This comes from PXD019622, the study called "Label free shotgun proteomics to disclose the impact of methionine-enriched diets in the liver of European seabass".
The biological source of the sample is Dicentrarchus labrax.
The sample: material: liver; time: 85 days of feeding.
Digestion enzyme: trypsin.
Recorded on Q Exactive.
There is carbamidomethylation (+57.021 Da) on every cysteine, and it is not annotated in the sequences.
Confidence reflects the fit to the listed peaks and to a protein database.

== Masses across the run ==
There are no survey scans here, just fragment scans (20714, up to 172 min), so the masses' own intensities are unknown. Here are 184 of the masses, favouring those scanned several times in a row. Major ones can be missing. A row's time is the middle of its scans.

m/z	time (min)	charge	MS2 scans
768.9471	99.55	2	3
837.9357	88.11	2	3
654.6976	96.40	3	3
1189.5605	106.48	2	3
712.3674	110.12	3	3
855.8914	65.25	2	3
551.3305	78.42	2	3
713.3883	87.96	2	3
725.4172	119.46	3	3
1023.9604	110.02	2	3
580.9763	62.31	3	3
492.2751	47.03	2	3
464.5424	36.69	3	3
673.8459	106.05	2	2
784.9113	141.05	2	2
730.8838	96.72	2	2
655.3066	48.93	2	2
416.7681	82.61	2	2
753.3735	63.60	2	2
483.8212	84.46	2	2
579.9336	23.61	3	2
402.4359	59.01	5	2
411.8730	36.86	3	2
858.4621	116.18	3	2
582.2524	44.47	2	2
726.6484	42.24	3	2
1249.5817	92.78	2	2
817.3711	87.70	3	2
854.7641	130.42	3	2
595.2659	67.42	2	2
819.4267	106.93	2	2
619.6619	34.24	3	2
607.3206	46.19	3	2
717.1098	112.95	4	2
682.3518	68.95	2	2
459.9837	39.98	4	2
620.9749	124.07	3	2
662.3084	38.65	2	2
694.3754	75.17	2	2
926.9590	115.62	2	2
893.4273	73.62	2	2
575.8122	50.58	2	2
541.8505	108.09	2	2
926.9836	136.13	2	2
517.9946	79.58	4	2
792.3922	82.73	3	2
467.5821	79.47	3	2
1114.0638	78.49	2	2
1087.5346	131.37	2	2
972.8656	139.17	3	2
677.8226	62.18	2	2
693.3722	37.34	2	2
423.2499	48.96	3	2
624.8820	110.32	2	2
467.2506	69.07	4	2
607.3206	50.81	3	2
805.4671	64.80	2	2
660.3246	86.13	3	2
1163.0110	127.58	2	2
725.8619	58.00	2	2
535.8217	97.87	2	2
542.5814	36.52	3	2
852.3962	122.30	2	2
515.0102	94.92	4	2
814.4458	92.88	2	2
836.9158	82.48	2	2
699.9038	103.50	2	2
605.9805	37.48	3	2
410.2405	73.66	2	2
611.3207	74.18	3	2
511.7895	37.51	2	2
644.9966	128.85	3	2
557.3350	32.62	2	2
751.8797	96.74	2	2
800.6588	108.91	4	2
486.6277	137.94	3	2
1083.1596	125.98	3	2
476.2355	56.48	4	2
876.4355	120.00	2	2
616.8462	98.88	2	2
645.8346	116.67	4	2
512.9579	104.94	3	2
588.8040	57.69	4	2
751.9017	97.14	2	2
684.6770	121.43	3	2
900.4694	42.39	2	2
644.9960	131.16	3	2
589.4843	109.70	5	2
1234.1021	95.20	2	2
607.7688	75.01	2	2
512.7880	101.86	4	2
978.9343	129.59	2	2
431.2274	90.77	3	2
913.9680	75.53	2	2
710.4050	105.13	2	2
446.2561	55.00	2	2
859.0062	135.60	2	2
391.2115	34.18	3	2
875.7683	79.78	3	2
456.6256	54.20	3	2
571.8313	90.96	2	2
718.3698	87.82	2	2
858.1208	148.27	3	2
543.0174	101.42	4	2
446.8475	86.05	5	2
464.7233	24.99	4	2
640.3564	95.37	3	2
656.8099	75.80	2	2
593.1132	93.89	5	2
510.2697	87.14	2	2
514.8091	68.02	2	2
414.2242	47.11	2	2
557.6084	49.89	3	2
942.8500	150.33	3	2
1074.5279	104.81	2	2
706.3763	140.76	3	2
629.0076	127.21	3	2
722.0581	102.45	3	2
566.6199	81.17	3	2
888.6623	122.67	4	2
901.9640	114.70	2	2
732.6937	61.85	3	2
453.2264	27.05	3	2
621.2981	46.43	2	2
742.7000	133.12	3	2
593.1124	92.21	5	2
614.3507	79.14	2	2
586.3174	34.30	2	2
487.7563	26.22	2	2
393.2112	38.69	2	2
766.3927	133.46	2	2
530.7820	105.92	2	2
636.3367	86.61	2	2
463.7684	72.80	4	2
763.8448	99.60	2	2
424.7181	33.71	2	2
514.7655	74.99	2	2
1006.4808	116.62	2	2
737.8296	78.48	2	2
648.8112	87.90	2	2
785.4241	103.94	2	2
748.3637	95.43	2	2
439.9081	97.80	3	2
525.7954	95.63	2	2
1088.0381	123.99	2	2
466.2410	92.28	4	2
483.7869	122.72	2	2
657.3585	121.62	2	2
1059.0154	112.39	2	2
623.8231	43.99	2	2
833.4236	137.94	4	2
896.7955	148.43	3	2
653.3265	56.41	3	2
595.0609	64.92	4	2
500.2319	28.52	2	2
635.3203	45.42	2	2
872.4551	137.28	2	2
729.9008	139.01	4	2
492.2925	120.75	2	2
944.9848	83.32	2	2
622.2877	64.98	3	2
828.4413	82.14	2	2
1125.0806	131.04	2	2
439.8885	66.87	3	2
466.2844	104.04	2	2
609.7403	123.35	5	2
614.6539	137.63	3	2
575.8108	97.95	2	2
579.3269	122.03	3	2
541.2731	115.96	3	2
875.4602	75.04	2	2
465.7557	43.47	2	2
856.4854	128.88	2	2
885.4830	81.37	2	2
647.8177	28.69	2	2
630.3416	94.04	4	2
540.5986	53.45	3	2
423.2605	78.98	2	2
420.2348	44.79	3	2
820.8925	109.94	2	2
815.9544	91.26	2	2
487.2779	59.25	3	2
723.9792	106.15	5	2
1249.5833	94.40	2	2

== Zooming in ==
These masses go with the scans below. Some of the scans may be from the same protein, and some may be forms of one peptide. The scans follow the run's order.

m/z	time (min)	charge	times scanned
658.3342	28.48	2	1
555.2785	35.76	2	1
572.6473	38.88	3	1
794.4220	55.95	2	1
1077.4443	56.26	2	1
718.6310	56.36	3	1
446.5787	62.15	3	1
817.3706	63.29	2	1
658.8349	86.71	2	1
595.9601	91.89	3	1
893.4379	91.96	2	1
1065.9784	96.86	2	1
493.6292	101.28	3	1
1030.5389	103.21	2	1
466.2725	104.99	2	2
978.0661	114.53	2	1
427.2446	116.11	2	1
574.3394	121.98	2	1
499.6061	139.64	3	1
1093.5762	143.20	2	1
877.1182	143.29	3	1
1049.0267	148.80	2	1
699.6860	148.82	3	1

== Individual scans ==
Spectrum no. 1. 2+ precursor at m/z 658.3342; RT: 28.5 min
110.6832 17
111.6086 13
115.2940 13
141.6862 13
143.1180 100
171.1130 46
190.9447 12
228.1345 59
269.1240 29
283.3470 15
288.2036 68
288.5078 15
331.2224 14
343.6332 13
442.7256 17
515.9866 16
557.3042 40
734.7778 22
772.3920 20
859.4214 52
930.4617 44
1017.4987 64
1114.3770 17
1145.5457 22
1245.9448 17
Call: AVGASASSQGPDLR [0.99]
Interpreted peaks:
110.6832 17 n/a
111.6086 13 n/a
115.2940 13 n/a
141.6862 13 n/a
143.1180 100 a_2+
171.1130 46 b_2+
190.9447 12 n/a
228.1345 59 b_3+
269.1240 29 n/a
283.3470 15 n/a
288.2036 68 y_2+
288.5078 15 n/a
331.2224 14 n/a
343.6332 13 n/a
442.7256 17 n/a
515.9866 16 n/a
557.3042 40 y_5+
734.7778 22 n/a
772.3920 20 y_7+
859.4214 52 y_8+
930.4617 44 y_9+
1017.4987 64 y_10+
1114.3770 17 n/a
1145.5457 22 y_12+
1245.9448 17 n/a

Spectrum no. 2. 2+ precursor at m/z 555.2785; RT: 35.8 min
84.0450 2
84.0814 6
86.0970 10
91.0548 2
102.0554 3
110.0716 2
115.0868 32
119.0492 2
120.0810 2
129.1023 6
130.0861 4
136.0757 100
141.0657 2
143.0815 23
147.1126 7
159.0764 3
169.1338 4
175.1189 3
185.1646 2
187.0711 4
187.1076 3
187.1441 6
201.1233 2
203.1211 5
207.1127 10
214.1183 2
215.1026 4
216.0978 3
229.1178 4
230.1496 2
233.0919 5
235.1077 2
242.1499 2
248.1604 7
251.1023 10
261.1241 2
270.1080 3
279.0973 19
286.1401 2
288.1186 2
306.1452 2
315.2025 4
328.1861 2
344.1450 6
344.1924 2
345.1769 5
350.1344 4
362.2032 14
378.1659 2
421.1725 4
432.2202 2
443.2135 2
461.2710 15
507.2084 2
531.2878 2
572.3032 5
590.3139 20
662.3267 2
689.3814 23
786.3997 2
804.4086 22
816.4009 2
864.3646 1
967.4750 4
Call: AAYDVEVNTK [0.99]
Interpreted peaks:
84.0450 2 immonium E-H2O
84.0814 6 immonium K-NH3
86.0970 10 n/a
91.0548 2 n/a
102.0554 3 immonium E
110.0716 2 n/a
115.0868 32 a_2+
119.0492 2 n/a
120.0810 2 n/a
129.1023 6 y_1-H2O+
130.0861 4 y_1-NH3+
136.0757 100 immonium Y
141.0657 2 n/a
143.0815 23 b_2+
147.1126 7 y_1+
159.0764 3 n/a
169.1338 4 n/a
175.1189 3 n/a
185.1646 2 n/a
187.0711 4 n/a
187.1076 3 int. DV-CO
187.1441 6 n/a
201.1233 2 int. VE-CO
203.1211 5 n/a
207.1127 10 int. AY-CO
214.1183 2 int. VN
215.1026 4 int. DV
216.0978 3 int. NT
229.1178 4 int. VE
230.1496 2 y_2-H2O+
233.0919 5 n/a
235.1077 2 int. AY
242.1499 2 n/a
248.1604 7 y_2+
251.1023 10 int. YD-CO
261.1241 2 n/a
270.1080 3 n/a
279.0973 19 int. YD
286.1401 2 n/a
288.1186 2 n/a
306.1452 2 b_3+
315.2025 4 n/a
328.1861 2 int. VEV
344.1450 6 int. DVE
344.1924 2 y_3-H2O+
345.1769 5 y_3-NH3+
350.1344 4 int. AYD
362.2032 14 y_3+
378.1659 2 int. YDV
421.1725 4 b_4+
432.2202 2 n/a
443.2135 2 int. DVEV
461.2710 15 y_4+
507.2084 2 int. YDVE
531.2878 2 n/a
572.3032 5 y_5-H2O+
590.3139 20 y_5+
662.3267 2 n/a
689.3814 23 y_6+
786.3997 2 y_7-H2O+
804.4086 22 y_7+
816.4009 2 n/a
864.3646 1 n/a
967.4750 4 y_8+

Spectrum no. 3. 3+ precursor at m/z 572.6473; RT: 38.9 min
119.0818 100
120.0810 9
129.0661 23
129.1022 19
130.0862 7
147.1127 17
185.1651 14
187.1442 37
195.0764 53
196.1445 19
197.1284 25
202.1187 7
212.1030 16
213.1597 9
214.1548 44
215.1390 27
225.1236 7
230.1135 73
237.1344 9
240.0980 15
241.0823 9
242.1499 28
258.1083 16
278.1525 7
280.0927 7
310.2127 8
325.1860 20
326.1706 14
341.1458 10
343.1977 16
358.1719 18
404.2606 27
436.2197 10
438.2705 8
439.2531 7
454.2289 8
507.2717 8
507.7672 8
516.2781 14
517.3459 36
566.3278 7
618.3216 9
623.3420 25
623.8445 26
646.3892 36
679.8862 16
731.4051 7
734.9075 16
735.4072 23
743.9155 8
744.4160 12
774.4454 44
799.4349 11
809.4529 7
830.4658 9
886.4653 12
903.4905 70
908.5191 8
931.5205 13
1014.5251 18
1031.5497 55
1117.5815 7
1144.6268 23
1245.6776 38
Call: TQQITLQEQEITRK [0.99]
Interpreted peaks:
119.0818 100 n/a
120.0810 9 n/a
129.0661 23 n/a
129.1022 19 y_1-H2O+
130.0862 7 y_1-NH3+
147.1127 17 y_1+
185.1651 14 n/a
187.1442 37 int. IT-CO
195.0764 53 n/a
196.1445 19 n/a
197.1284 25 int. IT-H2O
202.1187 7 a_2+
212.1030 16 b_2-H2O+
213.1597 9 n/a
214.1548 44 int. QI-CO
215.1390 27 int. IT
225.1236 7 n/a
230.1135 73 b_2+
237.1344 9 n/a
240.0980 15 int. QE-H2O
241.0823 9 n/a
242.1499 28 int. QI
258.1083 16 int. QE
278.1525 7 n/a
280.0927 7 n/a
310.2127 8 n/a
325.1860 20 int. QIT-H2O
326.1706 14 n/a
341.1458 10 b_3-NH3+
343.1977 16 int. QIT
358.1719 18 b_3+
404.2606 27 y_3+
436.2197 10 n/a
438.2705 8 n/a
439.2531 7 n/a
454.2289 8 b_4-NH3+
507.2717 8 y_8-H2O++
507.7672 8 y_8-NH3++
516.2781 14 y_8++
517.3459 36 y_4+
566.3278 7 n/a
618.3216 9 n/a
623.3420 25 y_10++
623.8445 26 y_10++ isotope
646.3892 36 y_5+
679.8862 16 y_11++
731.4051 7 n/a
734.9075 16 y_12-H2O++
735.4072 23 y_12-NH3++
743.9155 8 y_12++
744.4160 12 y_12++ isotope
774.4454 44 y_6+
799.4349 11 y_13-NH3++
809.4529 7 n/a
830.4658 9 n/a
886.4653 12 y_7-NH3+
903.4905 70 y_7+
908.5191 8 n/a
931.5205 13 n/a
1014.5251 18 y_8-NH3+
1031.5497 55 y_8+
1117.5815 7 n/a
1144.6268 23 y_9+
1245.6776 38 y_10+

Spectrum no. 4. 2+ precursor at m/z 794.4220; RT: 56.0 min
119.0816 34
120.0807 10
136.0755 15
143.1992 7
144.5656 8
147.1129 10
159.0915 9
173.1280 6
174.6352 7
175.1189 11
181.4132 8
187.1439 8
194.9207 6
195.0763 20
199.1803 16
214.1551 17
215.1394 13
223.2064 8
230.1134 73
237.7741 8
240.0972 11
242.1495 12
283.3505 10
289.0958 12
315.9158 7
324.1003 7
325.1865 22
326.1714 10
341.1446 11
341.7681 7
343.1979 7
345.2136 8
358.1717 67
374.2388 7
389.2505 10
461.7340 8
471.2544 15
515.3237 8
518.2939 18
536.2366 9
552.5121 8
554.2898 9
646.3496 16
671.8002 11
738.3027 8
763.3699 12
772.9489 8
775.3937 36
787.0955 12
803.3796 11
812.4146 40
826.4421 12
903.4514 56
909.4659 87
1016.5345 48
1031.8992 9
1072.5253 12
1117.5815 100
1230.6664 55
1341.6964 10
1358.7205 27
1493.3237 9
Against scan 3, this peptide measures about 128.09 Da lighter. Recurring here: scan 3's b_2+ and b_3+. Moved by the same mass: that scan's y_4+ to 389.2505 (y_3+ here), y_5+ to 518.2939 (y_4+ here), y_6+ to 646.3496 (y_5+ here), y_7+ to 775.3937 (y_6+ here), y_8+ to 903.4514 (y_7+ here).
Call: TQQITLQEQEITR [0.99]
Interpreted peaks:
119.0816 34 n/a
120.0807 10 n/a
136.0755 15 n/a
143.1992 7 n/a
144.5656 8 n/a
147.1129 10 n/a
159.0915 9 n/a
173.1280 6 n/a
174.6352 7 n/a
175.1189 11 y_1+
181.4132 8 n/a
187.1439 8 int. IT-CO
194.9207 6 n/a
195.0763 20 n/a
199.1803 16 n/a
214.1551 17 int. QI-CO
215.1394 13 int. IT
223.2064 8 n/a
230.1134 73 b_2+
237.7741 8 n/a
240.0972 11 n/a
242.1495 12 int. QI
283.3505 10 n/a
289.0958 12 n/a
315.9158 7 n/a
324.1003 7 n/a
325.1865 22 int. QIT-H2O
326.1714 10 n/a
341.1446 11 b_3-NH3+
341.7681 7 n/a
343.1979 7 int. QIT
345.2136 8 n/a
358.1717 67 b_3+
374.2388 7 n/a
389.2505 10 y_3+
461.7340 8 n/a
471.2544 15 b_4+
515.3237 8 n/a
518.2939 18 y_4+
536.2366 9 n/a
552.5121 8 n/a
554.2898 9 b_5-H2O+
646.3496 16 y_5+
671.8002 11 n/a
738.3027 8 n/a
763.3699 12 n/a
772.9489 8 n/a
775.3937 36 y_6+
787.0955 12 n/a
803.3796 11 n/a
812.4146 40 n/a
826.4421 12 n/a
903.4514 56 y_7+
909.4659 87 n/a
1016.5345 48 y_8+
1031.8992 9 n/a
1072.5253 12 n/a
1117.5815 100 y_9+
1230.6664 55 y_10+
1341.6964 10 y_11-NH3+
1358.7205 27 y_11+
1493.3237 9 n/a
Apparently also in the isolation window: LLQCYPPPEDGAVK, charge 2, m/z 793.90; its peaks: y_1+ 147.1129, y_4+ 374.2388, y_8+ 812.4146, y_9+ 909.4659, y_10+ 1072.5253

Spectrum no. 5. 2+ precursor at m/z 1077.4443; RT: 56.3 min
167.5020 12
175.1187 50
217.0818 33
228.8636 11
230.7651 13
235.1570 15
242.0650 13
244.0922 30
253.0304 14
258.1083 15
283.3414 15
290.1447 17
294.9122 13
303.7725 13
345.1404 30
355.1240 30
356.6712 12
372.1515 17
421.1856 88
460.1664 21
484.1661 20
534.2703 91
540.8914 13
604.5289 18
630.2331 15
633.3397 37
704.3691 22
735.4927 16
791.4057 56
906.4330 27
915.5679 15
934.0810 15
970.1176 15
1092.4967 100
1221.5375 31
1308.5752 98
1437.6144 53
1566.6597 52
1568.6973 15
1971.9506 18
Call: SEQDQEESEGEDSAVIMDR [0.99]
Interpreted peaks:
167.5020 12 n/a
175.1187 50 y_1+
217.0818 33 b_2+
228.8636 11 n/a
230.7651 13 n/a
235.1570 15 n/a
242.0650 13 n/a
244.0922 30 int. QD
253.0304 14 n/a
258.1083 15 int. EQ
283.3414 15 n/a
290.1447 17 y_2+
294.9122 13 n/a
303.7725 13 n/a
345.1404 30 b_3+
355.1240 30 n/a
356.6712 12 n/a
372.1515 17 int. QDQ
421.1856 88 y_3+
460.1664 21 b_4+
484.1661 20 n/a
534.2703 91 y_4+
540.8914 13 n/a
604.5289 18 n/a
630.2331 15 n/a
633.3397 37 y_5+
704.3691 22 y_6+
735.4927 16 n/a
791.4057 56 y_7+
906.4330 27 y_8+
915.5679 15 n/a
934.0810 15 n/a
970.1176 15 n/a
1092.4967 100 y_10+
1221.5375 31 y_11+
1308.5752 98 y_12+
1437.6144 53 y_13+
1566.6597 52 y_14+
1568.6973 15 n/a
1971.9506 18 n/a

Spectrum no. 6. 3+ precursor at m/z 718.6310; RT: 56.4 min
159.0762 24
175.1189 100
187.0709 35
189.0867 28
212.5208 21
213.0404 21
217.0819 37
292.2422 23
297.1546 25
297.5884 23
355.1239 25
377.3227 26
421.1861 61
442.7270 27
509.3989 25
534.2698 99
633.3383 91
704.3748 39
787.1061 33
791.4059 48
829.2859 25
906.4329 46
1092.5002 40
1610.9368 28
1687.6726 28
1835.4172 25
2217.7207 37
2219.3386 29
The same neutral mass as scan 5, at another charge and at about the same time. The peaks in common include that scan's y_1+, y_3+, y_4+, y_5+, y_6+, y_7+, y_8+ and y_10+.
Call: SEQDQEESEGEDSAVIMDR [0.99]
Interpreted peaks:
159.0762 24 int. SA
175.1189 100 y_1+
187.0709 35 int. EG
189.0867 28 a_2+
212.5208 21 n/a
213.0404 21 n/a
217.0819 37 b_2+
292.2422 23 n/a
297.1546 25 n/a
297.5884 23 n/a
355.1239 25 n/a
377.3227 26 n/a
421.1861 61 y_3+
442.7270 27 n/a
509.3989 25 n/a
534.2698 99 y_4+
633.3383 91 y_5+
704.3748 39 y_6+
787.1061 33 n/a
791.4059 48 y_7+
829.2859 25 b_7-NH3+
906.4329 46 y_8+
1092.5002 40 y_10+
1610.9368 28 n/a
1687.6726 28 n/a
1835.4172 25 n/a
2217.7207 37 n/a
2219.3386 29 n/a

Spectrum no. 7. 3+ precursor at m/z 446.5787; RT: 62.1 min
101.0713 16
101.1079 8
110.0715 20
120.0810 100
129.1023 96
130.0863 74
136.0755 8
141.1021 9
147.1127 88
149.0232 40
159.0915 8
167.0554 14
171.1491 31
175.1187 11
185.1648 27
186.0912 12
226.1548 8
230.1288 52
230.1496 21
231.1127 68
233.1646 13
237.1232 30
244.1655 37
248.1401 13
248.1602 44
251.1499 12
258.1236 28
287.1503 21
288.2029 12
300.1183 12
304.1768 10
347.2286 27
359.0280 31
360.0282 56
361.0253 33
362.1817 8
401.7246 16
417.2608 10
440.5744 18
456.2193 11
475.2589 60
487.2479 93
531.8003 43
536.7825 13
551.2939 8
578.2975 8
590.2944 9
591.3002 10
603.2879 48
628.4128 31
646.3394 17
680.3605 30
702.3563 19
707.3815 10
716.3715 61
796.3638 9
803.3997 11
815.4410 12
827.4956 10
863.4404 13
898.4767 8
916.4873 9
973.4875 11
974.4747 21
Call: QFLFRPSDVTK [0.99]
Interpreted peaks:
101.0713 16 a_1+
101.1079 8 immonium K
110.0715 20 n/a
120.0810 100 immonium F
129.1023 96 y_1-H2O+
130.0863 74 y_1-NH3+
136.0755 8 n/a
141.1021 9 n/a
147.1127 88 y_1+
149.0232 40 n/a
159.0915 8 n/a
167.0554 14 n/a
171.1491 31 n/a
175.1187 11 n/a
185.1648 27 n/a
186.0912 12 n/a
226.1548 8 n/a
230.1288 52 n/a
230.1496 21 y_2-H2O+
231.1127 68 n/a
233.1646 13 n/a
237.1232 30 n/a
244.1655 37 n/a
248.1401 13 a_2+
248.1602 44 y_2+
251.1499 12 n/a
258.1236 28 b_2-H2O+
287.1503 21 n/a
288.2029 12 n/a
300.1183 12 int. PSD
304.1768 10 int. FR
347.2286 27 y_3+
359.0280 31 n/a
360.0282 56 n/a
361.0253 33 n/a
362.1817 8 n/a
401.7246 16 y_7++
417.2608 10 int. LFR
440.5744 18 p-H2O+++
456.2193 11 int. RPSD
475.2589 60 y_8++
487.2479 93 b_8-H2O++
531.8003 43 y_9++
536.7825 13 b_9-H2O++
551.2939 8 n/a
578.2975 8 n/a
590.2944 9 n/a
591.3002 10 n/a
603.2879 48 n/a
628.4128 31 n/a
646.3394 17 y_6+
680.3605 30 n/a
702.3563 19 n/a
707.3815 10 n/a
716.3715 61 n/a
796.3638 9 n/a
803.3997 11 n/a
815.4410 12 n/a
827.4956 10 n/a
863.4404 13 n/a
898.4767 8 n/a
916.4873 9 n/a
973.4875 11 b_8-H2O+
974.4747 21 b_8-NH3+

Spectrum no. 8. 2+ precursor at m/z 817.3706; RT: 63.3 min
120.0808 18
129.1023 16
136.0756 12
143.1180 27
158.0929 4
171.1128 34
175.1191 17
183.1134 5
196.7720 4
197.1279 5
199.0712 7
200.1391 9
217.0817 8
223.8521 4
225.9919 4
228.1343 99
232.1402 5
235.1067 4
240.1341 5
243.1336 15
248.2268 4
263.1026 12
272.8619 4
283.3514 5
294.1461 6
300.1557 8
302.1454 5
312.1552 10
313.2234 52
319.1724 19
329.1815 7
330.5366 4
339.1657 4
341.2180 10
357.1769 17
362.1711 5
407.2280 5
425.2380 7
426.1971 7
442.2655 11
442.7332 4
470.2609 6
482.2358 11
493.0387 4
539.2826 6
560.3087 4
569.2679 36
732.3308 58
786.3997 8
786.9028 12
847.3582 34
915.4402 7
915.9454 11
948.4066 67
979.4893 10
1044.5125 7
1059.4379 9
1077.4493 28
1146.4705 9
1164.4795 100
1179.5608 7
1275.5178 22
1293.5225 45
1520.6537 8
Call: LGGLESETDYSYSGR [0.99]
Interpreted peaks:
120.0808 18 n/a
129.1023 16 n/a
136.0756 12 immonium Y
143.1180 27 a_2+
158.0929 4 y_1-NH3+
171.1128 34 b_2+
175.1191 17 y_1+
183.1134 5 n/a
196.7720 4 n/a
197.1279 5 n/a
199.0712 7 int. ES-H2O
200.1391 9 a_3+
217.0817 8 int. ES
223.8521 4 n/a
225.9919 4 n/a
228.1343 99 b_3+
232.1402 5 y_2+
235.1067 4 n/a
240.1341 5 n/a
243.1336 15 int. LE
248.2268 4 n/a
263.1026 12 n/a
272.8619 4 n/a
283.3514 5 n/a
294.1461 6 n/a
300.1557 8 int. GLE
302.1454 5 y_3-NH3+
312.1552 10 n/a
313.2234 52 a_4+
319.1724 19 y_3+
329.1815 7 n/a
330.5366 4 n/a
339.1657 4 n/a
341.2180 10 b_4+
357.1769 17 int. GGLE
362.1711 5 n/a
407.2280 5 n/a
425.2380 7 n/a
426.1971 7 n/a
442.2655 11 a_5+
442.7332 4 n/a
470.2609 6 b_5+
482.2358 11 y_4+
493.0387 4 n/a
539.2826 6 b_6-H2O+
560.3087 4 n/a
569.2679 36 y_5+
732.3308 58 y_6+
786.3997 8 n/a
786.9028 12 n/a
847.3582 34 y_7+
915.4402 7 n/a
915.9454 11 n/a
948.4066 67 y_8+
979.4893 10 n/a
1044.5125 7 n/a
1059.4379 9 y_9-H2O+
1077.4493 28 y_9+
1146.4705 9 y_10-H2O+
1164.4795 100 y_10+
1179.5608 7 n/a
1275.5178 22 y_11-H2O+
1293.5225 45 y_11+
1520.6537 8 y_14+

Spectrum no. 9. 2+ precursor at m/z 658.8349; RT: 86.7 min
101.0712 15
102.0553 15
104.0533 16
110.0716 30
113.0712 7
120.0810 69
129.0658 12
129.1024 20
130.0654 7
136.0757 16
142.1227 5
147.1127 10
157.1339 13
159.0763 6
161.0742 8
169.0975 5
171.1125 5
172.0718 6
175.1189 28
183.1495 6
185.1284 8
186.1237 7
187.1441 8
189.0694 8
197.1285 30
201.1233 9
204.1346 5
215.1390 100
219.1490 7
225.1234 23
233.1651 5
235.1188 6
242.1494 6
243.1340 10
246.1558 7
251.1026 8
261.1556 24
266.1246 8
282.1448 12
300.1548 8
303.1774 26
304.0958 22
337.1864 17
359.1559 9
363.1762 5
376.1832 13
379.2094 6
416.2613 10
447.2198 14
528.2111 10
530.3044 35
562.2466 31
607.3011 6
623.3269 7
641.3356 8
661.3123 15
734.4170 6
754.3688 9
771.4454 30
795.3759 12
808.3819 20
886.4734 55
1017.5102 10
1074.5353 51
Call: EIGMDLQNLGAR [0.99]
Interpreted peaks:
101.0712 15 immonium Q
102.0553 15 a_1+
104.0533 16 immonium M
110.0716 30 n/a
113.0712 7 n/a
120.0810 69 n/a
129.0658 12 int. GA
129.1024 20 n/a
130.0654 7 n/a
136.0757 16 n/a
142.1227 5 n/a
147.1127 10 n/a
157.1339 13 n/a
159.0763 6 n/a
161.0742 8 int. GM-CO
169.0975 5 n/a
171.1125 5 int. IG
172.0718 6 n/a
175.1189 28 y_1+
183.1495 6 n/a
185.1284 8 n/a
186.1237 7 n/a
187.1441 8 n/a
189.0694 8 int. GM
197.1285 30 n/a
201.1233 9 n/a
204.1346 5 n/a
215.1390 100 a_2+
219.1490 7 n/a
225.1234 23 b_2-H2O+
233.1651 5 n/a
235.1188 6 n/a
242.1494 6 int. LQ
243.1340 10 b_2+
246.1558 7 y_2+
251.1026 8 n/a
261.1556 24 n/a
266.1246 8 n/a
282.1448 12 b_3-H2O+
300.1548 8 b_3+
303.1774 26 y_3+
304.0958 22 int. GMD
337.1864 17 n/a
359.1559 9 n/a
363.1762 5 n/a
376.1832 13 n/a
379.2094 6 n/a
416.2613 10 y_4+
447.2198 14 n/a
528.2111 10 b_5-H2O+
530.3044 35 y_5+
562.2466 31 n/a
607.3011 6 n/a
623.3269 7 n/a
641.3356 8 y_6-NH3+
661.3123 15 n/a
734.4170 6 n/a
754.3688 9 n/a
771.4454 30 y_7+
795.3759 12 n/a
808.3819 20 n/a
886.4734 55 y_8+
1017.5102 10 y_9+
1074.5353 51 y_10+

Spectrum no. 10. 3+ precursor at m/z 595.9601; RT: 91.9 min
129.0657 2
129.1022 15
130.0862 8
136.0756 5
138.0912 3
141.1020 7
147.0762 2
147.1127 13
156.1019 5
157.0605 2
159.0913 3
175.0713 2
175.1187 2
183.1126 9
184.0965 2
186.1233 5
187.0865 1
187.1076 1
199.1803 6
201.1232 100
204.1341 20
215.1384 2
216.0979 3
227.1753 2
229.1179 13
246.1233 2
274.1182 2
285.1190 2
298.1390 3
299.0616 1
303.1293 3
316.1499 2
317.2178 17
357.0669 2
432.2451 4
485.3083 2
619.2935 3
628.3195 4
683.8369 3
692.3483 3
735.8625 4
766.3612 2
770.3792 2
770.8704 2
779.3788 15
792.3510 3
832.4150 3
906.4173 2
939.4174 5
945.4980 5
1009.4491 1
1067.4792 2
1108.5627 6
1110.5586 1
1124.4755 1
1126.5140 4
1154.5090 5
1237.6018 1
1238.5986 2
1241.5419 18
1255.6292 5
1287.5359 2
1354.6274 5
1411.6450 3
Call: DLSSQFYLREDDLGK [0.99]
Interpreted peaks:
129.0657 2 n/a
129.1022 15 y_1-H2O+
130.0862 8 y_1-NH3+
136.0756 5 immonium Y
138.0912 3 n/a
141.1020 7 n/a
147.0762 2 int. SS-CO
147.1127 13 y_1+
156.1019 5 n/a
157.0605 2 int. SS-H2O
159.0913 3 n/a
175.0713 2 int. SS
175.1187 2 n/a
183.1126 9 n/a
184.0965 2 n/a
186.1233 5 y_2-H2O+
187.0865 1 n/a
187.1076 1 y_2-NH3+
199.1803 6 n/a
201.1232 100 a_2+
204.1341 20 y_2+
215.1384 2 n/a
216.0979 3 int. SQ
227.1753 2 n/a
229.1179 13 b_2+
246.1233 2 n/a
274.1182 2 n/a
285.1190 2 int. SSQ-H2O
298.1390 3 b_3-H2O+
299.0616 1 n/a
303.1293 3 int. SSQ
316.1499 2 b_3+
317.2178 17 y_3+
357.0669 2 n/a
432.2451 4 y_4+
485.3083 2 n/a
619.2935 3 n/a
628.3195 4 y_10++
683.8369 3 y_11-NH3++
692.3483 3 y_11++
735.8625 4 y_12++
766.3612 2 n/a
770.3792 2 y_13-H2O++
770.8704 2 y_13-NH3++
779.3788 15 y_13++
792.3510 3 n/a
832.4150 3 y_7+
906.4173 2 n/a
939.4174 5 n/a
945.4980 5 y_8+
1009.4491 1 n/a
1067.4792 2 n/a
1108.5627 6 y_9+
1110.5586 1 b_9+
1124.4755 1 n/a
1126.5140 4 n/a
1154.5090 5 n/a
1237.6018 1 n/a
1238.5986 2 y_10-NH3+
1241.5419 18 n/a
1255.6292 5 y_10+
1287.5359 2 n/a
1354.6274 5 b_11+
1411.6450 3 n/a
Apparently also in the isolation window: LISWYDNEFGYSHR, charge 3, m/z 596.28; its peaks: y_1+ 175.1187, b_2+ 227.1753, y_5+ 619.2935, y_6+ 766.3612, y_8+ 1009.4491, y_9+ 1124.4755, y_10+ 1287.5359

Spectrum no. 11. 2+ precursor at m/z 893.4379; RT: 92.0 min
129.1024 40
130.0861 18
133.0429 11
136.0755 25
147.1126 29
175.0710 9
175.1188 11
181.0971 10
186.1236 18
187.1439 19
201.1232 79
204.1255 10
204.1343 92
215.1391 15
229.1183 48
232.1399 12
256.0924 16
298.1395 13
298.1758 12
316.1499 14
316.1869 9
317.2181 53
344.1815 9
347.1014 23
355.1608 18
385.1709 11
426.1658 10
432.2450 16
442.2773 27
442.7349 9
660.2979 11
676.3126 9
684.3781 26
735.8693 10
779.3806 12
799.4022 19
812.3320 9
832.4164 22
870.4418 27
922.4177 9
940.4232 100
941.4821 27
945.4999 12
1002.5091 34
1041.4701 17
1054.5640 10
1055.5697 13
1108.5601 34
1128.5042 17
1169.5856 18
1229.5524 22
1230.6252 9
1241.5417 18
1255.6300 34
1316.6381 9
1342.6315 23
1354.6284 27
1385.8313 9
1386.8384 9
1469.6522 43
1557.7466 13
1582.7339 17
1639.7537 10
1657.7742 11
Same neutral mass as scan 10, in a different charge state and at about the same time. Recurring here: that scan's y_3+, y_4+, y_7+, y_8+, y_9+, y_10+, y_12++ and y_13++.
Call: DLSSQFYLREDDLGK [0.99]
Interpreted peaks:
129.1024 40 y_1-H2O+
130.0861 18 y_1-NH3+
133.0429 11 n/a
136.0755 25 immonium Y
147.1126 29 y_1+
175.0710 9 int. SS
175.1188 11 n/a
181.0971 10 n/a
186.1236 18 y_2-H2O+
187.1439 19 n/a
201.1232 79 a_2+
204.1255 10 n/a
204.1343 92 y_2+
215.1391 15 n/a
229.1183 48 b_2+
232.1399 12 n/a
256.0924 16 n/a
298.1395 13 b_3-H2O+
298.1758 12 n/a
316.1499 14 b_3+
316.1869 9 n/a
317.2181 53 y_3+
344.1815 9 n/a
347.1014 23 n/a
355.1608 18 n/a
385.1709 11 b_4-H2O+
426.1658 10 n/a
432.2450 16 y_4+
442.2773 27 n/a
442.7349 9 n/a
660.2979 11 b_6-H2O+
676.3126 9 y_6+
684.3781 26 n/a
735.8693 10 y_12++
779.3806 12 y_13++
799.4022 19 n/a
812.3320 9 n/a
832.4164 22 y_7+
870.4418 27 n/a
922.4177 9 n/a
940.4232 100 n/a
941.4821 27 n/a
945.4999 12 y_8+
1002.5091 34 n/a
1041.4701 17 n/a
1054.5640 10 n/a
1055.5697 13 n/a
1108.5601 34 y_9+
1128.5042 17 n/a
1169.5856 18 n/a
1229.5524 22 n/a
1230.6252 9 n/a
1241.5417 18 n/a
1255.6300 34 y_10+
1316.6381 9 n/a
1342.6315 23 n/a
1354.6284 27 b_11+
1385.8313 9 n/a
1386.8384 9 n/a
1469.6522 43 b_12+
1557.7466 13 y_13+
1582.7339 17 b_13+
1639.7537 10 b_14+
1657.7742 11 n/a
Apparently also in the isolation window: GECVLTSTPPFYECK, charge 2, m/z 894.41; its peaks: b_3+ 347.1014, y_7+ 940.4232, y_8+ 1041.4701, y_9+ 1128.5042, y_10+ 1229.5524, y_11+ 1342.6315

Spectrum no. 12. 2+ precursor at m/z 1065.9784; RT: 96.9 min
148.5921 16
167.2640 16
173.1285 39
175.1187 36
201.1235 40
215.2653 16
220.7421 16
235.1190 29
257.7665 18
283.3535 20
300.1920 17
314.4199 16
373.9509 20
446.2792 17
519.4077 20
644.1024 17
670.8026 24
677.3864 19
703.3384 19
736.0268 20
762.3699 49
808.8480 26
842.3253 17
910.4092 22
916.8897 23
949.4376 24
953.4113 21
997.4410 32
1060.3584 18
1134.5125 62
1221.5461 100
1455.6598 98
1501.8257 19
Call: SLVTDCPHSWADCVAWAR [0.90]
Interpreted peaks:
148.5921 16 n/a
167.2640 16 n/a
173.1285 39 a_2+
175.1187 36 y_1+
201.1235 40 b_2+
215.2653 16 n/a
220.7421 16 n/a
235.1190 29 int. PH
257.7665 18 n/a
283.3535 20 n/a
300.1920 17 b_3+
314.4199 16 n/a
373.9509 20 n/a
446.2792 17 n/a
519.4077 20 n/a
644.1024 17 n/a
670.8026 24 y_11-H2O++
677.3864 19 n/a
703.3384 19 n/a
736.0268 20 n/a
762.3699 49 y_6+
808.8480 26 n/a
842.3253 17 n/a
910.4092 22 b_8+
916.8897 23 n/a
949.4376 24 n/a
953.4113 21 n/a
997.4410 32 b_9+
1060.3584 18 n/a
1134.5125 62 y_9+
1221.5461 100 y_10+
1455.6598 98 y_12+
1501.8257 19 n/a

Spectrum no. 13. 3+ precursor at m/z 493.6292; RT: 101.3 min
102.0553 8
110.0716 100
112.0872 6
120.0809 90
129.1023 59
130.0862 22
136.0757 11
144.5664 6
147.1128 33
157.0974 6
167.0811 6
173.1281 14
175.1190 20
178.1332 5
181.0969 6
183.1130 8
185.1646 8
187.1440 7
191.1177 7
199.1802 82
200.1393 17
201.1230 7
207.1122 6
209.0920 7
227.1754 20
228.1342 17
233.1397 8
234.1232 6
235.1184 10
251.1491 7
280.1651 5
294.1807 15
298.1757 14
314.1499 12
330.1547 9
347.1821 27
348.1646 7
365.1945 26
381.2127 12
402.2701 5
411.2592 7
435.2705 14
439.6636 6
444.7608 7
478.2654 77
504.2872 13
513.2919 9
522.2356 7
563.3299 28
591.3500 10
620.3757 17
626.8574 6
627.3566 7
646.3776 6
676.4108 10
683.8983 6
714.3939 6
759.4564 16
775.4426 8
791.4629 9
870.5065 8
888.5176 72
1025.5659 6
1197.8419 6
Call: LLNIHPSLLPSFK [0.99]
Interpreted peaks:
102.0553 8 n/a
110.0716 100 immonium H
112.0872 6 n/a
120.0809 90 immonium F
129.1023 59 y_1-H2O+
130.0862 22 y_1-NH3+
136.0757 11 n/a
144.5664 6 n/a
147.1128 33 y_1+
157.0974 6 n/a
167.0811 6 n/a
173.1281 14 int. SL-CO
175.1190 20 n/a
178.1332 5 n/a
181.0969 6 n/a
183.1130 8 int. SL-H2O
185.1646 8 n/a
187.1440 7 n/a
191.1177 7 n/a
199.1802 82 a_2+
200.1393 17 int. LN-CO
201.1230 7 int. SL
207.1122 6 n/a
209.0920 7 n/a
227.1754 20 b_2+
228.1342 17 int. LN
233.1397 8 n/a
234.1232 6 n/a
235.1184 10 int. HP
251.1491 7 int. IH
280.1651 5 int. PSL-H2O
294.1807 15 y_2+
298.1757 14 int. PSL
314.1499 12 n/a
330.1547 9 n/a
347.1821 27 n/a
348.1646 7 n/a
365.1945 26 int. NIH
381.2127 12 y_3+
402.2701 5 n/a
411.2592 7 int. PSLL
435.2705 14 n/a
439.6636 6 n/a
444.7608 7 b_8++
478.2654 77 y_4+
504.2872 13 y_9-H2O++
513.2919 9 y_9++
522.2356 7 n/a
563.3299 28 n/a
591.3500 10 n/a
620.3757 17 n/a
626.8574 6 y_11++
627.3566 7 y_11++ isotope
646.3776 6 n/a
676.4108 10 n/a
683.8983 6 n/a
714.3939 6 n/a
759.4564 16 n/a
775.4426 8 b_7+
791.4629 9 y_7+
870.5065 8 b_8-H2O+
888.5176 72 b_8+
1025.5659 6 y_9+
1197.8419 6 n/a

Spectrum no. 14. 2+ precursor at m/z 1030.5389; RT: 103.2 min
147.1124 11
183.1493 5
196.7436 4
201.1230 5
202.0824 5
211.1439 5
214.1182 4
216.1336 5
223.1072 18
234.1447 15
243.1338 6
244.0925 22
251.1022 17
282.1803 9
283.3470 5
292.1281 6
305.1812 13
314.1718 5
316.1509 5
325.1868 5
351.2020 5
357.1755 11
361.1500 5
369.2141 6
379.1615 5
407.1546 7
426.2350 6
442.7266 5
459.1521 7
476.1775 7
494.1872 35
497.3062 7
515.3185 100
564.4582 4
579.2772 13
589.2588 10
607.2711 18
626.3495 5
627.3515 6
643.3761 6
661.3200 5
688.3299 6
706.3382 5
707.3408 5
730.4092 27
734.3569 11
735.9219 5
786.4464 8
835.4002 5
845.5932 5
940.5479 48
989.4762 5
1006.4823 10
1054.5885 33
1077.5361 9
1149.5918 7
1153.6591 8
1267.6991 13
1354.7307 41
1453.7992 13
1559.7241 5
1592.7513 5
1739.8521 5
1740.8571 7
Call: SYQDLVSNVNPISQPLASK [0.99]
Interpreted peaks:
147.1124 11 y_1+
183.1493 5 int. PI-CO
196.7436 4 n/a
201.1230 5 int. IS
202.0824 5 int. SN
211.1439 5 int. PI
214.1182 4 int. NV
216.1336 5 y_2-H2O+
223.1072 18 a_2+
234.1447 15 y_2+
243.1338 6 n/a
244.0925 22 int. QD
251.1022 17 b_2+
282.1803 9 int. PLA
283.3470 5 n/a
292.1281 6 int. YQ
305.1812 13 y_3+
314.1718 5 n/a
316.1509 5 n/a
325.1868 5 int. NPI
351.2020 5 n/a
357.1755 11 int. QDL
361.1500 5 b_3-H2O+
369.2141 6 int. PLAS
379.1615 5 b_3+
407.1546 7 int. YQD
426.2350 6 int. PISQ
442.7266 5 n/a
459.1521 7 n/a
476.1775 7 b_4-H2O+
494.1872 35 b_4+
497.3062 7 y_5-H2O+
515.3185 100 y_5+
564.4582 4 n/a
579.2772 13 a_5+
589.2588 10 b_5-H2O+
607.2711 18 b_5+
626.3495 5 y_6-NH3+
627.3515 6 n/a
643.3761 6 y_6+
661.3200 5 n/a
688.3299 6 b_6-H2O+
706.3382 5 b_6+
707.3408 5 n/a
730.4092 27 y_7+
734.3569 11 n/a
735.9219 5 n/a
786.4464 8 n/a
835.4002 5 n/a
845.5932 5 n/a
940.5479 48 y_9+
989.4762 5 n/a
1006.4823 10 b_9+
1054.5885 33 y_10+
1077.5361 9 n/a
1149.5918 7 n/a
1153.6591 8 y_11+
1267.6991 13 y_12+
1354.7307 41 y_13+
1453.7992 13 y_14+
1559.7241 5 n/a
1592.7513 5 n/a
1739.8521 5 n/a
1740.8571 7 n/a

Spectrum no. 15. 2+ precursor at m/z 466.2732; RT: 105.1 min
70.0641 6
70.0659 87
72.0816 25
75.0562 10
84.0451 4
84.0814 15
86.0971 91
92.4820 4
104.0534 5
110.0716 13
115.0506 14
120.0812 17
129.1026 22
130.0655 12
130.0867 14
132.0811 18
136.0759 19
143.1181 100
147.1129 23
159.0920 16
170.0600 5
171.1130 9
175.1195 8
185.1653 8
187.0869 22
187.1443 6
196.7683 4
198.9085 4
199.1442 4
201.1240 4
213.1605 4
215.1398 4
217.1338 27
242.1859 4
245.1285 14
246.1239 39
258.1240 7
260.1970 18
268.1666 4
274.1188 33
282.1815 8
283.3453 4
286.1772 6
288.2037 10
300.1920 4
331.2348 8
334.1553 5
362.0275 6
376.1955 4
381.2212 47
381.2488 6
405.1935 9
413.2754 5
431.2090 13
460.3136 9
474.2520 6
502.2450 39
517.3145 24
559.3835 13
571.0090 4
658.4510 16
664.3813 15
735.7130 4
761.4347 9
Call: GIPFWAIK [0.99]
Interpreted peaks:
70.0641 6 n/a
70.0659 87 immonium P
72.0816 25 n/a
75.0562 10 n/a
84.0451 4 n/a
84.0814 15 immonium K-NH3
86.0971 91 immonium L/I
92.4820 4 n/a
104.0534 5 n/a
110.0716 13 n/a
115.0506 14 n/a
120.0812 17 immonium F
129.1026 22 y_1-H2O+
130.0655 12 n/a
130.0867 14 y_1-NH3+
132.0811 18 n/a
136.0759 19 n/a
143.1181 100 a_2+
147.1129 23 y_1+
159.0920 16 immonium W
170.0600 5 n/a
171.1130 9 b_2+
175.1195 8 n/a
185.1653 8 n/a
187.0869 22 n/a
187.1443 6 n/a
196.7683 4 n/a
198.9085 4 n/a
199.1442 4 n/a
201.1240 4 n/a
213.1605 4 n/a
215.1398 4 n/a
217.1338 27 int. PF-CO
242.1859 4 y_2-H2O+
245.1285 14 int. PF
246.1239 39 n/a
258.1240 7 int. WA
260.1970 18 y_2+
268.1666 4 b_3+
274.1188 33 n/a
282.1815 8 n/a
283.3453 4 n/a
286.1772 6 n/a
288.2037 10 n/a
300.1920 4 n/a
331.2348 8 y_3+
334.1553 5 int. FW
362.0275 6 n/a
376.1955 4 n/a
381.2212 47 y_6++
381.2488 6 n/a
405.1935 9 int. FWA
413.2754 5 n/a
431.2090 13 int. PFW
460.3136 9 n/a
474.2520 6 n/a
502.2450 39 int. PFWA
517.3145 24 y_4+
559.3835 13 n/a
571.0090 4 n/a
658.4510 16 n/a
664.3813 15 y_5+
735.7130 4 n/a
761.4347 9 y_6+

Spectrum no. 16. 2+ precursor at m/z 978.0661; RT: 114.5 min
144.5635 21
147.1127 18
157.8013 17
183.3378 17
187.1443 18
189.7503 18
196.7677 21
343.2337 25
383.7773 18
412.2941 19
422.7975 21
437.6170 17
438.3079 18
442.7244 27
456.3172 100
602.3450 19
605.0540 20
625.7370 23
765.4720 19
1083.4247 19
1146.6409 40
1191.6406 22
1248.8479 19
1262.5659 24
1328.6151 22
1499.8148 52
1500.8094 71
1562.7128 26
Call: TLKLPGAQPVEVLEAVYK [0.60]
Interpreted peaks:
144.5635 21 n/a
147.1127 18 y_1+
157.8013 17 n/a
183.3378 17 n/a
187.1443 18 a_2+
189.7503 18 n/a
196.7677 21 n/a
343.2337 25 b_3+
383.7773 18 n/a
412.2941 19 n/a
422.7975 21 n/a
437.6170 17 n/a
438.3079 18 b_4-H2O+
442.7244 27 n/a
456.3172 100 b_4+
602.3450 19 n/a
605.0540 20 n/a
625.7370 23 n/a
765.4720 19 n/a
1083.4247 19 n/a
1146.6409 40 y_10+
1191.6406 22 n/a
1248.8479 19 n/a
1262.5659 24 n/a
1328.6151 22 n/a
1499.8148 52 y_14+
1500.8094 71 y_14+ isotope
1562.7128 26 n/a

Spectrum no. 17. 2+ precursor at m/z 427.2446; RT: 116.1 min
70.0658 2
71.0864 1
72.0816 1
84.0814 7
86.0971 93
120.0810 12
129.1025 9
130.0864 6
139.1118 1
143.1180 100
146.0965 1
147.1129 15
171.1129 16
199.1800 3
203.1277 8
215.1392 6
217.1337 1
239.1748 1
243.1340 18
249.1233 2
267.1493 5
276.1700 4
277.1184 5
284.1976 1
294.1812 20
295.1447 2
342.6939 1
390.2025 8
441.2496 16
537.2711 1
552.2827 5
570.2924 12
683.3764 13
Call: GLLEFFK [0.99]
Interpreted peaks:
70.0658 2 n/a
71.0864 1 n/a
72.0816 1 n/a
84.0814 7 immonium K-NH3
86.0971 93 immonium L/I
120.0810 12 immonium F
129.1025 9 y_1-H2O+
130.0864 6 y_1-NH3+
139.1118 1 n/a
143.1180 100 a_2+
146.0965 1 n/a
147.1129 15 y_1+
171.1129 16 b_2+
199.1800 3 n/a
203.1277 8 n/a
215.1392 6 int. LE-CO
217.1337 1 n/a
239.1748 1 n/a
243.1340 18 int. LE
249.1233 2 int. EF-CO
267.1493 5 int. FF-CO
276.1700 4 y_2-H2O+
277.1184 5 int. EF
284.1976 1 b_3+
294.1812 20 y_2+
295.1447 2 int. FF
342.6939 1 n/a
390.2025 8 int. LEF
441.2496 16 y_3+
537.2711 1 int. LEFF
552.2827 5 y_4-H2O+
570.2924 12 y_4+
683.3764 13 y_5+

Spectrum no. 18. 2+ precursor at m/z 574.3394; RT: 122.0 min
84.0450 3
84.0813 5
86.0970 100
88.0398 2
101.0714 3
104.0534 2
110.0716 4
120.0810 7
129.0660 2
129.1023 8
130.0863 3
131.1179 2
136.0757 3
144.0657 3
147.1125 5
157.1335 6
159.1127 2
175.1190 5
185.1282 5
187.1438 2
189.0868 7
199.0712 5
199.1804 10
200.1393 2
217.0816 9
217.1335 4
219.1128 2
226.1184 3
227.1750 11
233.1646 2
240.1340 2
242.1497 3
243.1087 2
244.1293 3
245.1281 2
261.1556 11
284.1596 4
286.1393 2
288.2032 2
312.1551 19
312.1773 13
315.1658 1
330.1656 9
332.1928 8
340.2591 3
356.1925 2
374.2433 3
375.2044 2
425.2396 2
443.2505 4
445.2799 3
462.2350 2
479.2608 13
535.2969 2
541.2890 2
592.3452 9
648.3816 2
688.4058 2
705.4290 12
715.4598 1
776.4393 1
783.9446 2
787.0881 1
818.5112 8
Call: DTIILIFANK [0.99]
Interpreted peaks:
84.0450 3 n/a
84.0813 5 immonium K-NH3
86.0970 100 immonium L/I
88.0398 2 a_1+
101.0714 3 n/a
104.0534 2 n/a
110.0716 4 n/a
120.0810 7 immonium F
129.0660 2 n/a
129.1023 8 y_1-H2O+
130.0863 3 y_1-NH3+
131.1179 2 n/a
136.0757 3 n/a
144.0657 3 n/a
147.1125 5 y_1+
157.1335 6 n/a
159.1127 2 n/a
175.1190 5 n/a
185.1282 5 n/a
187.1438 2 n/a
189.0868 7 a_2+
199.0712 5 b_2-H2O+
199.1804 10 int. II-CO
200.1393 2 n/a
217.0816 9 b_2+
217.1335 4 n/a
219.1128 2 int. FA
226.1184 3 n/a
227.1750 11 int. II
233.1646 2 n/a
240.1340 2 n/a
242.1497 3 n/a
243.1087 2 n/a
244.1293 3 y_2-NH3+
245.1281 2 n/a
261.1556 11 y_2+
284.1596 4 n/a
286.1393 2 n/a
288.2032 2 n/a
312.1551 19 b_3-H2O+
312.1773 13 n/a
315.1658 1 y_3-NH3+
330.1656 9 b_3+
332.1928 8 y_3+
340.2591 3 int. IIL
356.1925 2 n/a
374.2433 3 int. LIF
375.2044 2 n/a
425.2396 2 b_4-H2O+
443.2505 4 b_4+
445.2799 3 int. LIFA
462.2350 2 y_4-NH3+
479.2608 13 y_4+
535.2969 2 n/a
541.2890 2 n/a
592.3452 9 y_5+
648.3816 2 n/a
688.4058 2 y_6-NH3+
705.4290 12 y_6+
715.4598 1 n/a
776.4393 1 n/a
783.9446 2 n/a
787.0881 1 n/a
818.5112 8 y_7+

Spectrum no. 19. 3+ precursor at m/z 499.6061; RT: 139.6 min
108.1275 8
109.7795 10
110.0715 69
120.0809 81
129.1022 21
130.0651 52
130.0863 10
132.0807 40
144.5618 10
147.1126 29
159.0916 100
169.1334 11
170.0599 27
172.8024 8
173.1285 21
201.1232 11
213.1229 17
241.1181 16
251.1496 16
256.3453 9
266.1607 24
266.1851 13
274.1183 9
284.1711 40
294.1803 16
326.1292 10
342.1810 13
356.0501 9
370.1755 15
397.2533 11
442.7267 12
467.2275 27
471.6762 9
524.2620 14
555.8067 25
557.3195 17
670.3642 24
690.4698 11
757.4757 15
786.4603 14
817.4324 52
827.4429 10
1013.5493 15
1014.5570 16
Call: WSIPPVFSWLHK [0.99]
Interpreted peaks:
108.1275 8 n/a
109.7795 10 n/a
110.0715 69 immonium H
120.0809 81 immonium F
129.1022 21 y_1-H2O+
130.0651 52 n/a
130.0863 10 y_1-NH3+
132.0807 40 n/a
144.5618 10 n/a
147.1126 29 y_1+
159.0916 100 immonium W
169.1334 11 n/a
170.0599 27 n/a
172.8024 8 n/a
173.1285 21 int. SI-CO
201.1232 11 int. SI
213.1229 17 n/a
241.1181 16 n/a
251.1496 16 int. LH
256.3453 9 n/a
266.1607 24 y_2-H2O+
266.1851 13 n/a
274.1183 9 b_2+
284.1711 40 y_2+
294.1803 16 int. PPV
326.1292 10 n/a
342.1810 13 n/a
356.0501 9 n/a
370.1755 15 n/a
397.2533 11 y_3+
442.7267 12 n/a
467.2275 27 n/a
471.6762 9 n/a
524.2620 14 int. SWLH
555.8067 25 y_9++
557.3195 17 n/a
670.3642 24 y_5+
690.4698 11 n/a
757.4757 15 n/a
786.4603 14 n/a
817.4324 52 y_6+
827.4429 10 b_7+
1013.5493 15 y_8+
1014.5570 16 y_8+ isotope

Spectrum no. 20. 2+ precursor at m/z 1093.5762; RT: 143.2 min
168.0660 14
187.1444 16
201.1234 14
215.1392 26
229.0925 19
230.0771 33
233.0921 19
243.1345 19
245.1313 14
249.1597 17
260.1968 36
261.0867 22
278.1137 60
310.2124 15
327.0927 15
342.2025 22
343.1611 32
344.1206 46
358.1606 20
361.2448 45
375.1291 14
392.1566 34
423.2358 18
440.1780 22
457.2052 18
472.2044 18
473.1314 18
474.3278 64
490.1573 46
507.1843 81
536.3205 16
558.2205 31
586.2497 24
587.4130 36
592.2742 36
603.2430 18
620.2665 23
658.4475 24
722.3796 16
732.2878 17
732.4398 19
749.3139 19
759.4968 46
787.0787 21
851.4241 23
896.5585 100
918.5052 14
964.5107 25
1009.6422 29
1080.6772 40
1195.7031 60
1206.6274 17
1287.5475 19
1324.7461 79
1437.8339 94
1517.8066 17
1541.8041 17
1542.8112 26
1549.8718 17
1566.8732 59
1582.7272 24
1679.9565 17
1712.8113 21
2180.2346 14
Call: YNNDLELEDAIHTAILTLK [0.99]
Interpreted peaks:
168.0660 14 n/a
187.1444 16 int. LT-CO
201.1234 14 n/a
215.1392 26 int. LT
229.0925 19 int. NN
230.0771 33 int. ND
233.0921 19 n/a
243.1345 19 int. LE
245.1313 14 n/a
249.1597 17 n/a
260.1968 36 y_2+
261.0867 22 b_2-NH3+
278.1137 60 b_2+
310.2124 15 n/a
327.0927 15 n/a
342.2025 22 n/a
343.1611 32 int. NDL
344.1206 46 int. NND
358.1606 20 int. DLE
361.2448 45 y_3+
375.1291 14 b_3-NH3+
392.1566 34 b_3+
423.2358 18 int. AIHT
440.1780 22 n/a
457.2052 18 int. NNDL
472.2044 18 int. NDLE
473.1314 18 n/a
474.3278 64 y_4+
490.1573 46 b_4-NH3+
507.1843 81 b_4+
536.3205 16 n/a
558.2205 31 n/a
586.2497 24 n/a
587.4130 36 y_5+
592.2742 36 a_5+
603.2430 18 b_5-NH3+
620.2665 23 b_5+
658.4475 24 y_6+
722.3796 16 n/a
732.2878 17 b_6-NH3+
732.4398 19 n/a
749.3139 19 b_6+
759.4968 46 y_7+
787.0787 21 n/a
851.4241 23 n/a
896.5585 100 y_8+
918.5052 14 n/a
964.5107 25 n/a
1009.6422 29 y_9+
1080.6772 40 y_10+
1195.7031 60 y_11+
1206.6274 17 n/a
1287.5475 19 n/a
1324.7461 79 y_12+
1437.8339 94 y_13+
1517.8066 17 n/a
1541.8041 17 n/a
1542.8112 26 n/a
1549.8718 17 n/a
1566.8732 59 y_14+
1582.7272 24 n/a
1679.9565 17 y_15+
1712.8113 21 b_15+
2180.2346 14 n/a

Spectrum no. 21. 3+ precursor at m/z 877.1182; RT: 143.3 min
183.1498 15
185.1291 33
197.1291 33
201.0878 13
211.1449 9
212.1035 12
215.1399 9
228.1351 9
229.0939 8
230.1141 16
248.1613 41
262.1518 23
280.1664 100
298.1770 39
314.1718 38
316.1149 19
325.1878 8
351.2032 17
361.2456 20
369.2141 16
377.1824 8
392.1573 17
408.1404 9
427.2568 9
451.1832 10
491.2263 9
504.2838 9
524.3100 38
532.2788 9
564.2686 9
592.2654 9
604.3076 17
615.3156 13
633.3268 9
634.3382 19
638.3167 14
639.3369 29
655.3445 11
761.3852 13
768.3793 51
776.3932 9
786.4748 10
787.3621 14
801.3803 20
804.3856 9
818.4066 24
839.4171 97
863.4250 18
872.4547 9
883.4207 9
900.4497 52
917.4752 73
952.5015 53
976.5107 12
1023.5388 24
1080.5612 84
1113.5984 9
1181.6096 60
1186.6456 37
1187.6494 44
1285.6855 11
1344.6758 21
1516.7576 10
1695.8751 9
Call: LAELNNYVPVTAYTGALAEDYLTK [0.99]
Interpreted peaks:
183.1498 15 n/a
185.1291 33 b_2+
197.1291 33 int. VP
201.0878 13 int. AE
211.1449 9 n/a
212.1035 12 int. TGA-H2O
215.1399 9 int. LT
228.1351 9 int. LN
229.0939 8 int. NN
230.1141 16 int. TGA
248.1613 41 y_2+
262.1518 23 n/a
280.1664 100 int. PVT-H2O
298.1770 39 int. PVT
314.1718 38 b_3+
316.1149 19 int. AED
325.1878 8 n/a
351.2032 17 n/a
361.2456 20 y_3+
369.2141 16 int. PVTA
377.1824 8 int. NYV
392.1573 17 int. NNY
408.1404 9 int. EDY
427.2568 9 b_4+
451.1832 10 n/a
491.2263 9 int. NNYV
504.2838 9 n/a
524.3100 38 y_4+
532.2788 9 int. PVTAY
564.2686 9 n/a
592.2654 9 n/a
604.3076 17 n/a
615.3156 13 n/a
633.3268 9 int. PVTAYT
634.3382 19 n/a
638.3167 14 b_6-NH3+
639.3369 29 y_5+
655.3445 11 b_6+
761.3852 13 n/a
768.3793 51 y_6+
776.3932 9 n/a
786.4748 10 n/a
787.3621 14 n/a
801.3803 20 b_7-NH3+
804.3856 9 n/a
818.4066 24 b_7+
839.4171 97 y_7+
863.4250 18 n/a
872.4547 9 n/a
883.4207 9 n/a
900.4497 52 b_8-NH3+
917.4752 73 b_8+
952.5015 53 y_8+
976.5107 12 n/a
1023.5388 24 y_9+
1080.5612 84 y_10+
1113.5984 9 b_10+
1181.6096 60 y_11+
1186.6456 37 n/a
1187.6494 44 n/a
1285.6855 11 b_12+
1344.6758 21 y_12+
1516.7576 10 y_14+
1695.8751 9 n/a

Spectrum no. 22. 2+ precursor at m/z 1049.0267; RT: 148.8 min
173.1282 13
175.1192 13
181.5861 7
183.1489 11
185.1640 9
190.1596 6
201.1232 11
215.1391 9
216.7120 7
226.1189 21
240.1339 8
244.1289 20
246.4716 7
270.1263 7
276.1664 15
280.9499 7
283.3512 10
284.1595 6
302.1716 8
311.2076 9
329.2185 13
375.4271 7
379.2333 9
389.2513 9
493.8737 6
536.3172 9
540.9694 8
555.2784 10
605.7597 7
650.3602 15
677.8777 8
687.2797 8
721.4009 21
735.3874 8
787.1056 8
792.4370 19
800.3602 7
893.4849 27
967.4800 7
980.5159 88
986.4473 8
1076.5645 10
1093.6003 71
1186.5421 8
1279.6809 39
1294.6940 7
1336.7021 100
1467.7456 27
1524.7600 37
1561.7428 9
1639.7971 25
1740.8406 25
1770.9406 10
Call: VGSITDGMGWLSTAANFLTR [0.99]
Interpreted peaks:
173.1282 13 int. SI-CO
175.1192 13 y_1+
181.5861 7 n/a
183.1489 11 n/a
185.1640 9 n/a
190.1596 6 n/a
201.1232 11 int. SI
215.1391 9 int. IT
216.7120 7 n/a
226.1189 21 b_3-H2O+
240.1339 8 n/a
244.1289 20 b_3+
246.4716 7 n/a
270.1263 7 n/a
276.1664 15 y_2+
280.9499 7 n/a
283.3512 10 n/a
284.1595 6 int. SIT-H2O
302.1716 8 int. SIT
311.2076 9 n/a
329.2185 13 n/a
375.4271 7 n/a
379.2333 9 n/a
389.2513 9 y_3+
493.8737 6 n/a
536.3172 9 y_4+
540.9694 8 n/a
555.2784 10 b_6-H2O+
605.7597 7 n/a
650.3602 15 y_5+
677.8777 8 n/a
687.2797 8 n/a
721.4009 21 y_6+
735.3874 8 n/a
787.1056 8 n/a
792.4370 19 y_7+
800.3602 7 b_9-H2O+
893.4849 27 y_8+
967.4800 7 n/a
980.5159 88 y_9+
986.4473 8 b_10-H2O+
1076.5645 10 n/a
1093.6003 71 y_10+
1186.5421 8 n/a
1279.6809 39 y_11+
1294.6940 7 n/a
1336.7021 100 y_12+
1467.7456 27 y_13+
1524.7600 37 y_14+
1561.7428 9 b_16+
1639.7971 25 y_15+
1740.8406 25 y_16+
1770.9406 10 n/a

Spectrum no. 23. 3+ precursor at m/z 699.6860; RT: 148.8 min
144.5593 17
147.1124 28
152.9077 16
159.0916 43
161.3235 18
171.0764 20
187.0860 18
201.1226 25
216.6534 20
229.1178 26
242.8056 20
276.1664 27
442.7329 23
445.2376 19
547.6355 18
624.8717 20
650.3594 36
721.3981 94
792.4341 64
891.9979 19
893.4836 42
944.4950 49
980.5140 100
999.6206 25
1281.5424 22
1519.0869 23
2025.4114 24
The same neutral mass as scan 22, in a different charge state and at about the same time. Shared peaks include scan 22's y_2+, y_5+, y_6+, y_7+, y_8+ and y_9+.
Call: VGSITDGMGWLSTAANFLTR [0.90]
Interpreted peaks:
144.5593 17 n/a
147.1124 28 n/a
152.9077 16 n/a
159.0916 43 immonium W
161.3235 18 n/a
171.0764 20 n/a
187.0860 18 n/a
201.1226 25 int. SI
216.6534 20 n/a
229.1178 26 n/a
242.8056 20 n/a
276.1664 27 y_2+
442.7329 23 n/a
445.2376 19 n/a
547.6355 18 n/a
624.8717 20 n/a
650.3594 36 y_5+
721.3981 94 y_6+
792.4341 64 y_7+
891.9979 19 n/a
893.4836 42 y_8+
944.4950 49 n/a
980.5140 100 y_9+
999.6206 25 n/a
1281.5424 22 n/a
1519.0869 23 n/a
2025.4114 24 n/a

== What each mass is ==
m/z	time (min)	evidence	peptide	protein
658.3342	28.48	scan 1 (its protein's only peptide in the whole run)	AVGASASSQGPDLR	pdpk1b (rests on one peptide)
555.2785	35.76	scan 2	AAYDVEVNTK	Flotillin (A0A8C4DMV7)
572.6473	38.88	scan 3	TQQITLQEQEITRK	Flotillin (A0A8C4DMV7)
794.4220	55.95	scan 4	TQQITLQEQEITR	Flotillin (A0A8C4DMV7)
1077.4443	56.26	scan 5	SEQDQEESEGEDSAVIMDR	EIF3C
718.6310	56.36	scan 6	SEQDQEESEGEDSAVIMDR	EIF3C
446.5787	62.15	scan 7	QFLFRPSDVTK	E1 ubiquitin-activating enzyme (A0A8C4HKC1)
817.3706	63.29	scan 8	LGGLESETDYSYSGR	ctsf
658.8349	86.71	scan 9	EIGMDLQNLGAR	adhfe1
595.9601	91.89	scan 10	DLSSQFYLREDDLGK	E1 ubiquitin-activating enzyme (A0A8C4HKC1)
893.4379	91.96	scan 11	DLSSQFYLREDDLGK	E1 ubiquitin-activating enzyme (A0A8C4HKC1)
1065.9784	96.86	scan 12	SLVTDCPHSWADCVAWAR	E1 ubiquitin-activating enzyme (A0A8C4HKC1)
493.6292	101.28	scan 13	LLNIHPSLLPSFK	Trifunctional purine biosynthetic protein adenosine-3 (A0A8C4GQ34)
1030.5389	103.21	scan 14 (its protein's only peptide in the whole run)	SYQDLVSNVNPISQPLASK	nhp2 (rests on one peptide)
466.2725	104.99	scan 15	GIPFWAIK	ctsf
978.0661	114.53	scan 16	TLKLPGAQPVEVLEAVYK (uncertain)	E1 ubiquitin-activating enzyme (A0A8C4HKC1), if the peptide is right
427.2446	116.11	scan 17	GLLEFFK	atl3
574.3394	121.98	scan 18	DTIILIFANK	arf6a
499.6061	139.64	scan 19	WSIPPVFSWLHK	Trifunctional purine biosynthetic protein adenosine-3 (A0A8C4GQ34)
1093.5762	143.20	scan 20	YNNDLELEDAIHTAILTLK	psma2a
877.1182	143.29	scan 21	LAELNNYVPVTAYTGALAEDYLTK	E1 ubiquitin-activating enzyme (A0A8C4HKC1)
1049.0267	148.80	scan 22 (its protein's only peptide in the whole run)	VGSITDGMGWLSTAANFLTR	ARMC1 (rests on one peptide)
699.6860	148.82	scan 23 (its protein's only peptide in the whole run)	VGSITDGMGWLSTAANFLTR	ARMC1 (rests on one peptide)

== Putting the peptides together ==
- Scans 2, 3 and 4: 3 peptides of Flotillin (A0A8C4DMV7). These scans cover residues 221-230 and 262-275 of its 459 residues.
- Scans 7, 10, 11, 12 and 21: 4 peptides of E1 ubiquitin-activating enzyme (A0A8C4HKC1). These scans cover residues 137-151, 161-184, 542-552 and 720-737 of its 1083 residues. Scan 16 may belong here too.
- Scans 8 and 15: 2 peptides of Cathepsin F (ctsf, A0A8C4E1G5). These scans cover residues 335-349 and 430-437 of its 471 residues.
- Scans 13 and 19: 2 peptides of Trifunctional purine biosynthetic protein adenosine-3 (A0A8C4GQ34). These scans cover residues 689-700 and 903-915 of its 1004 residues.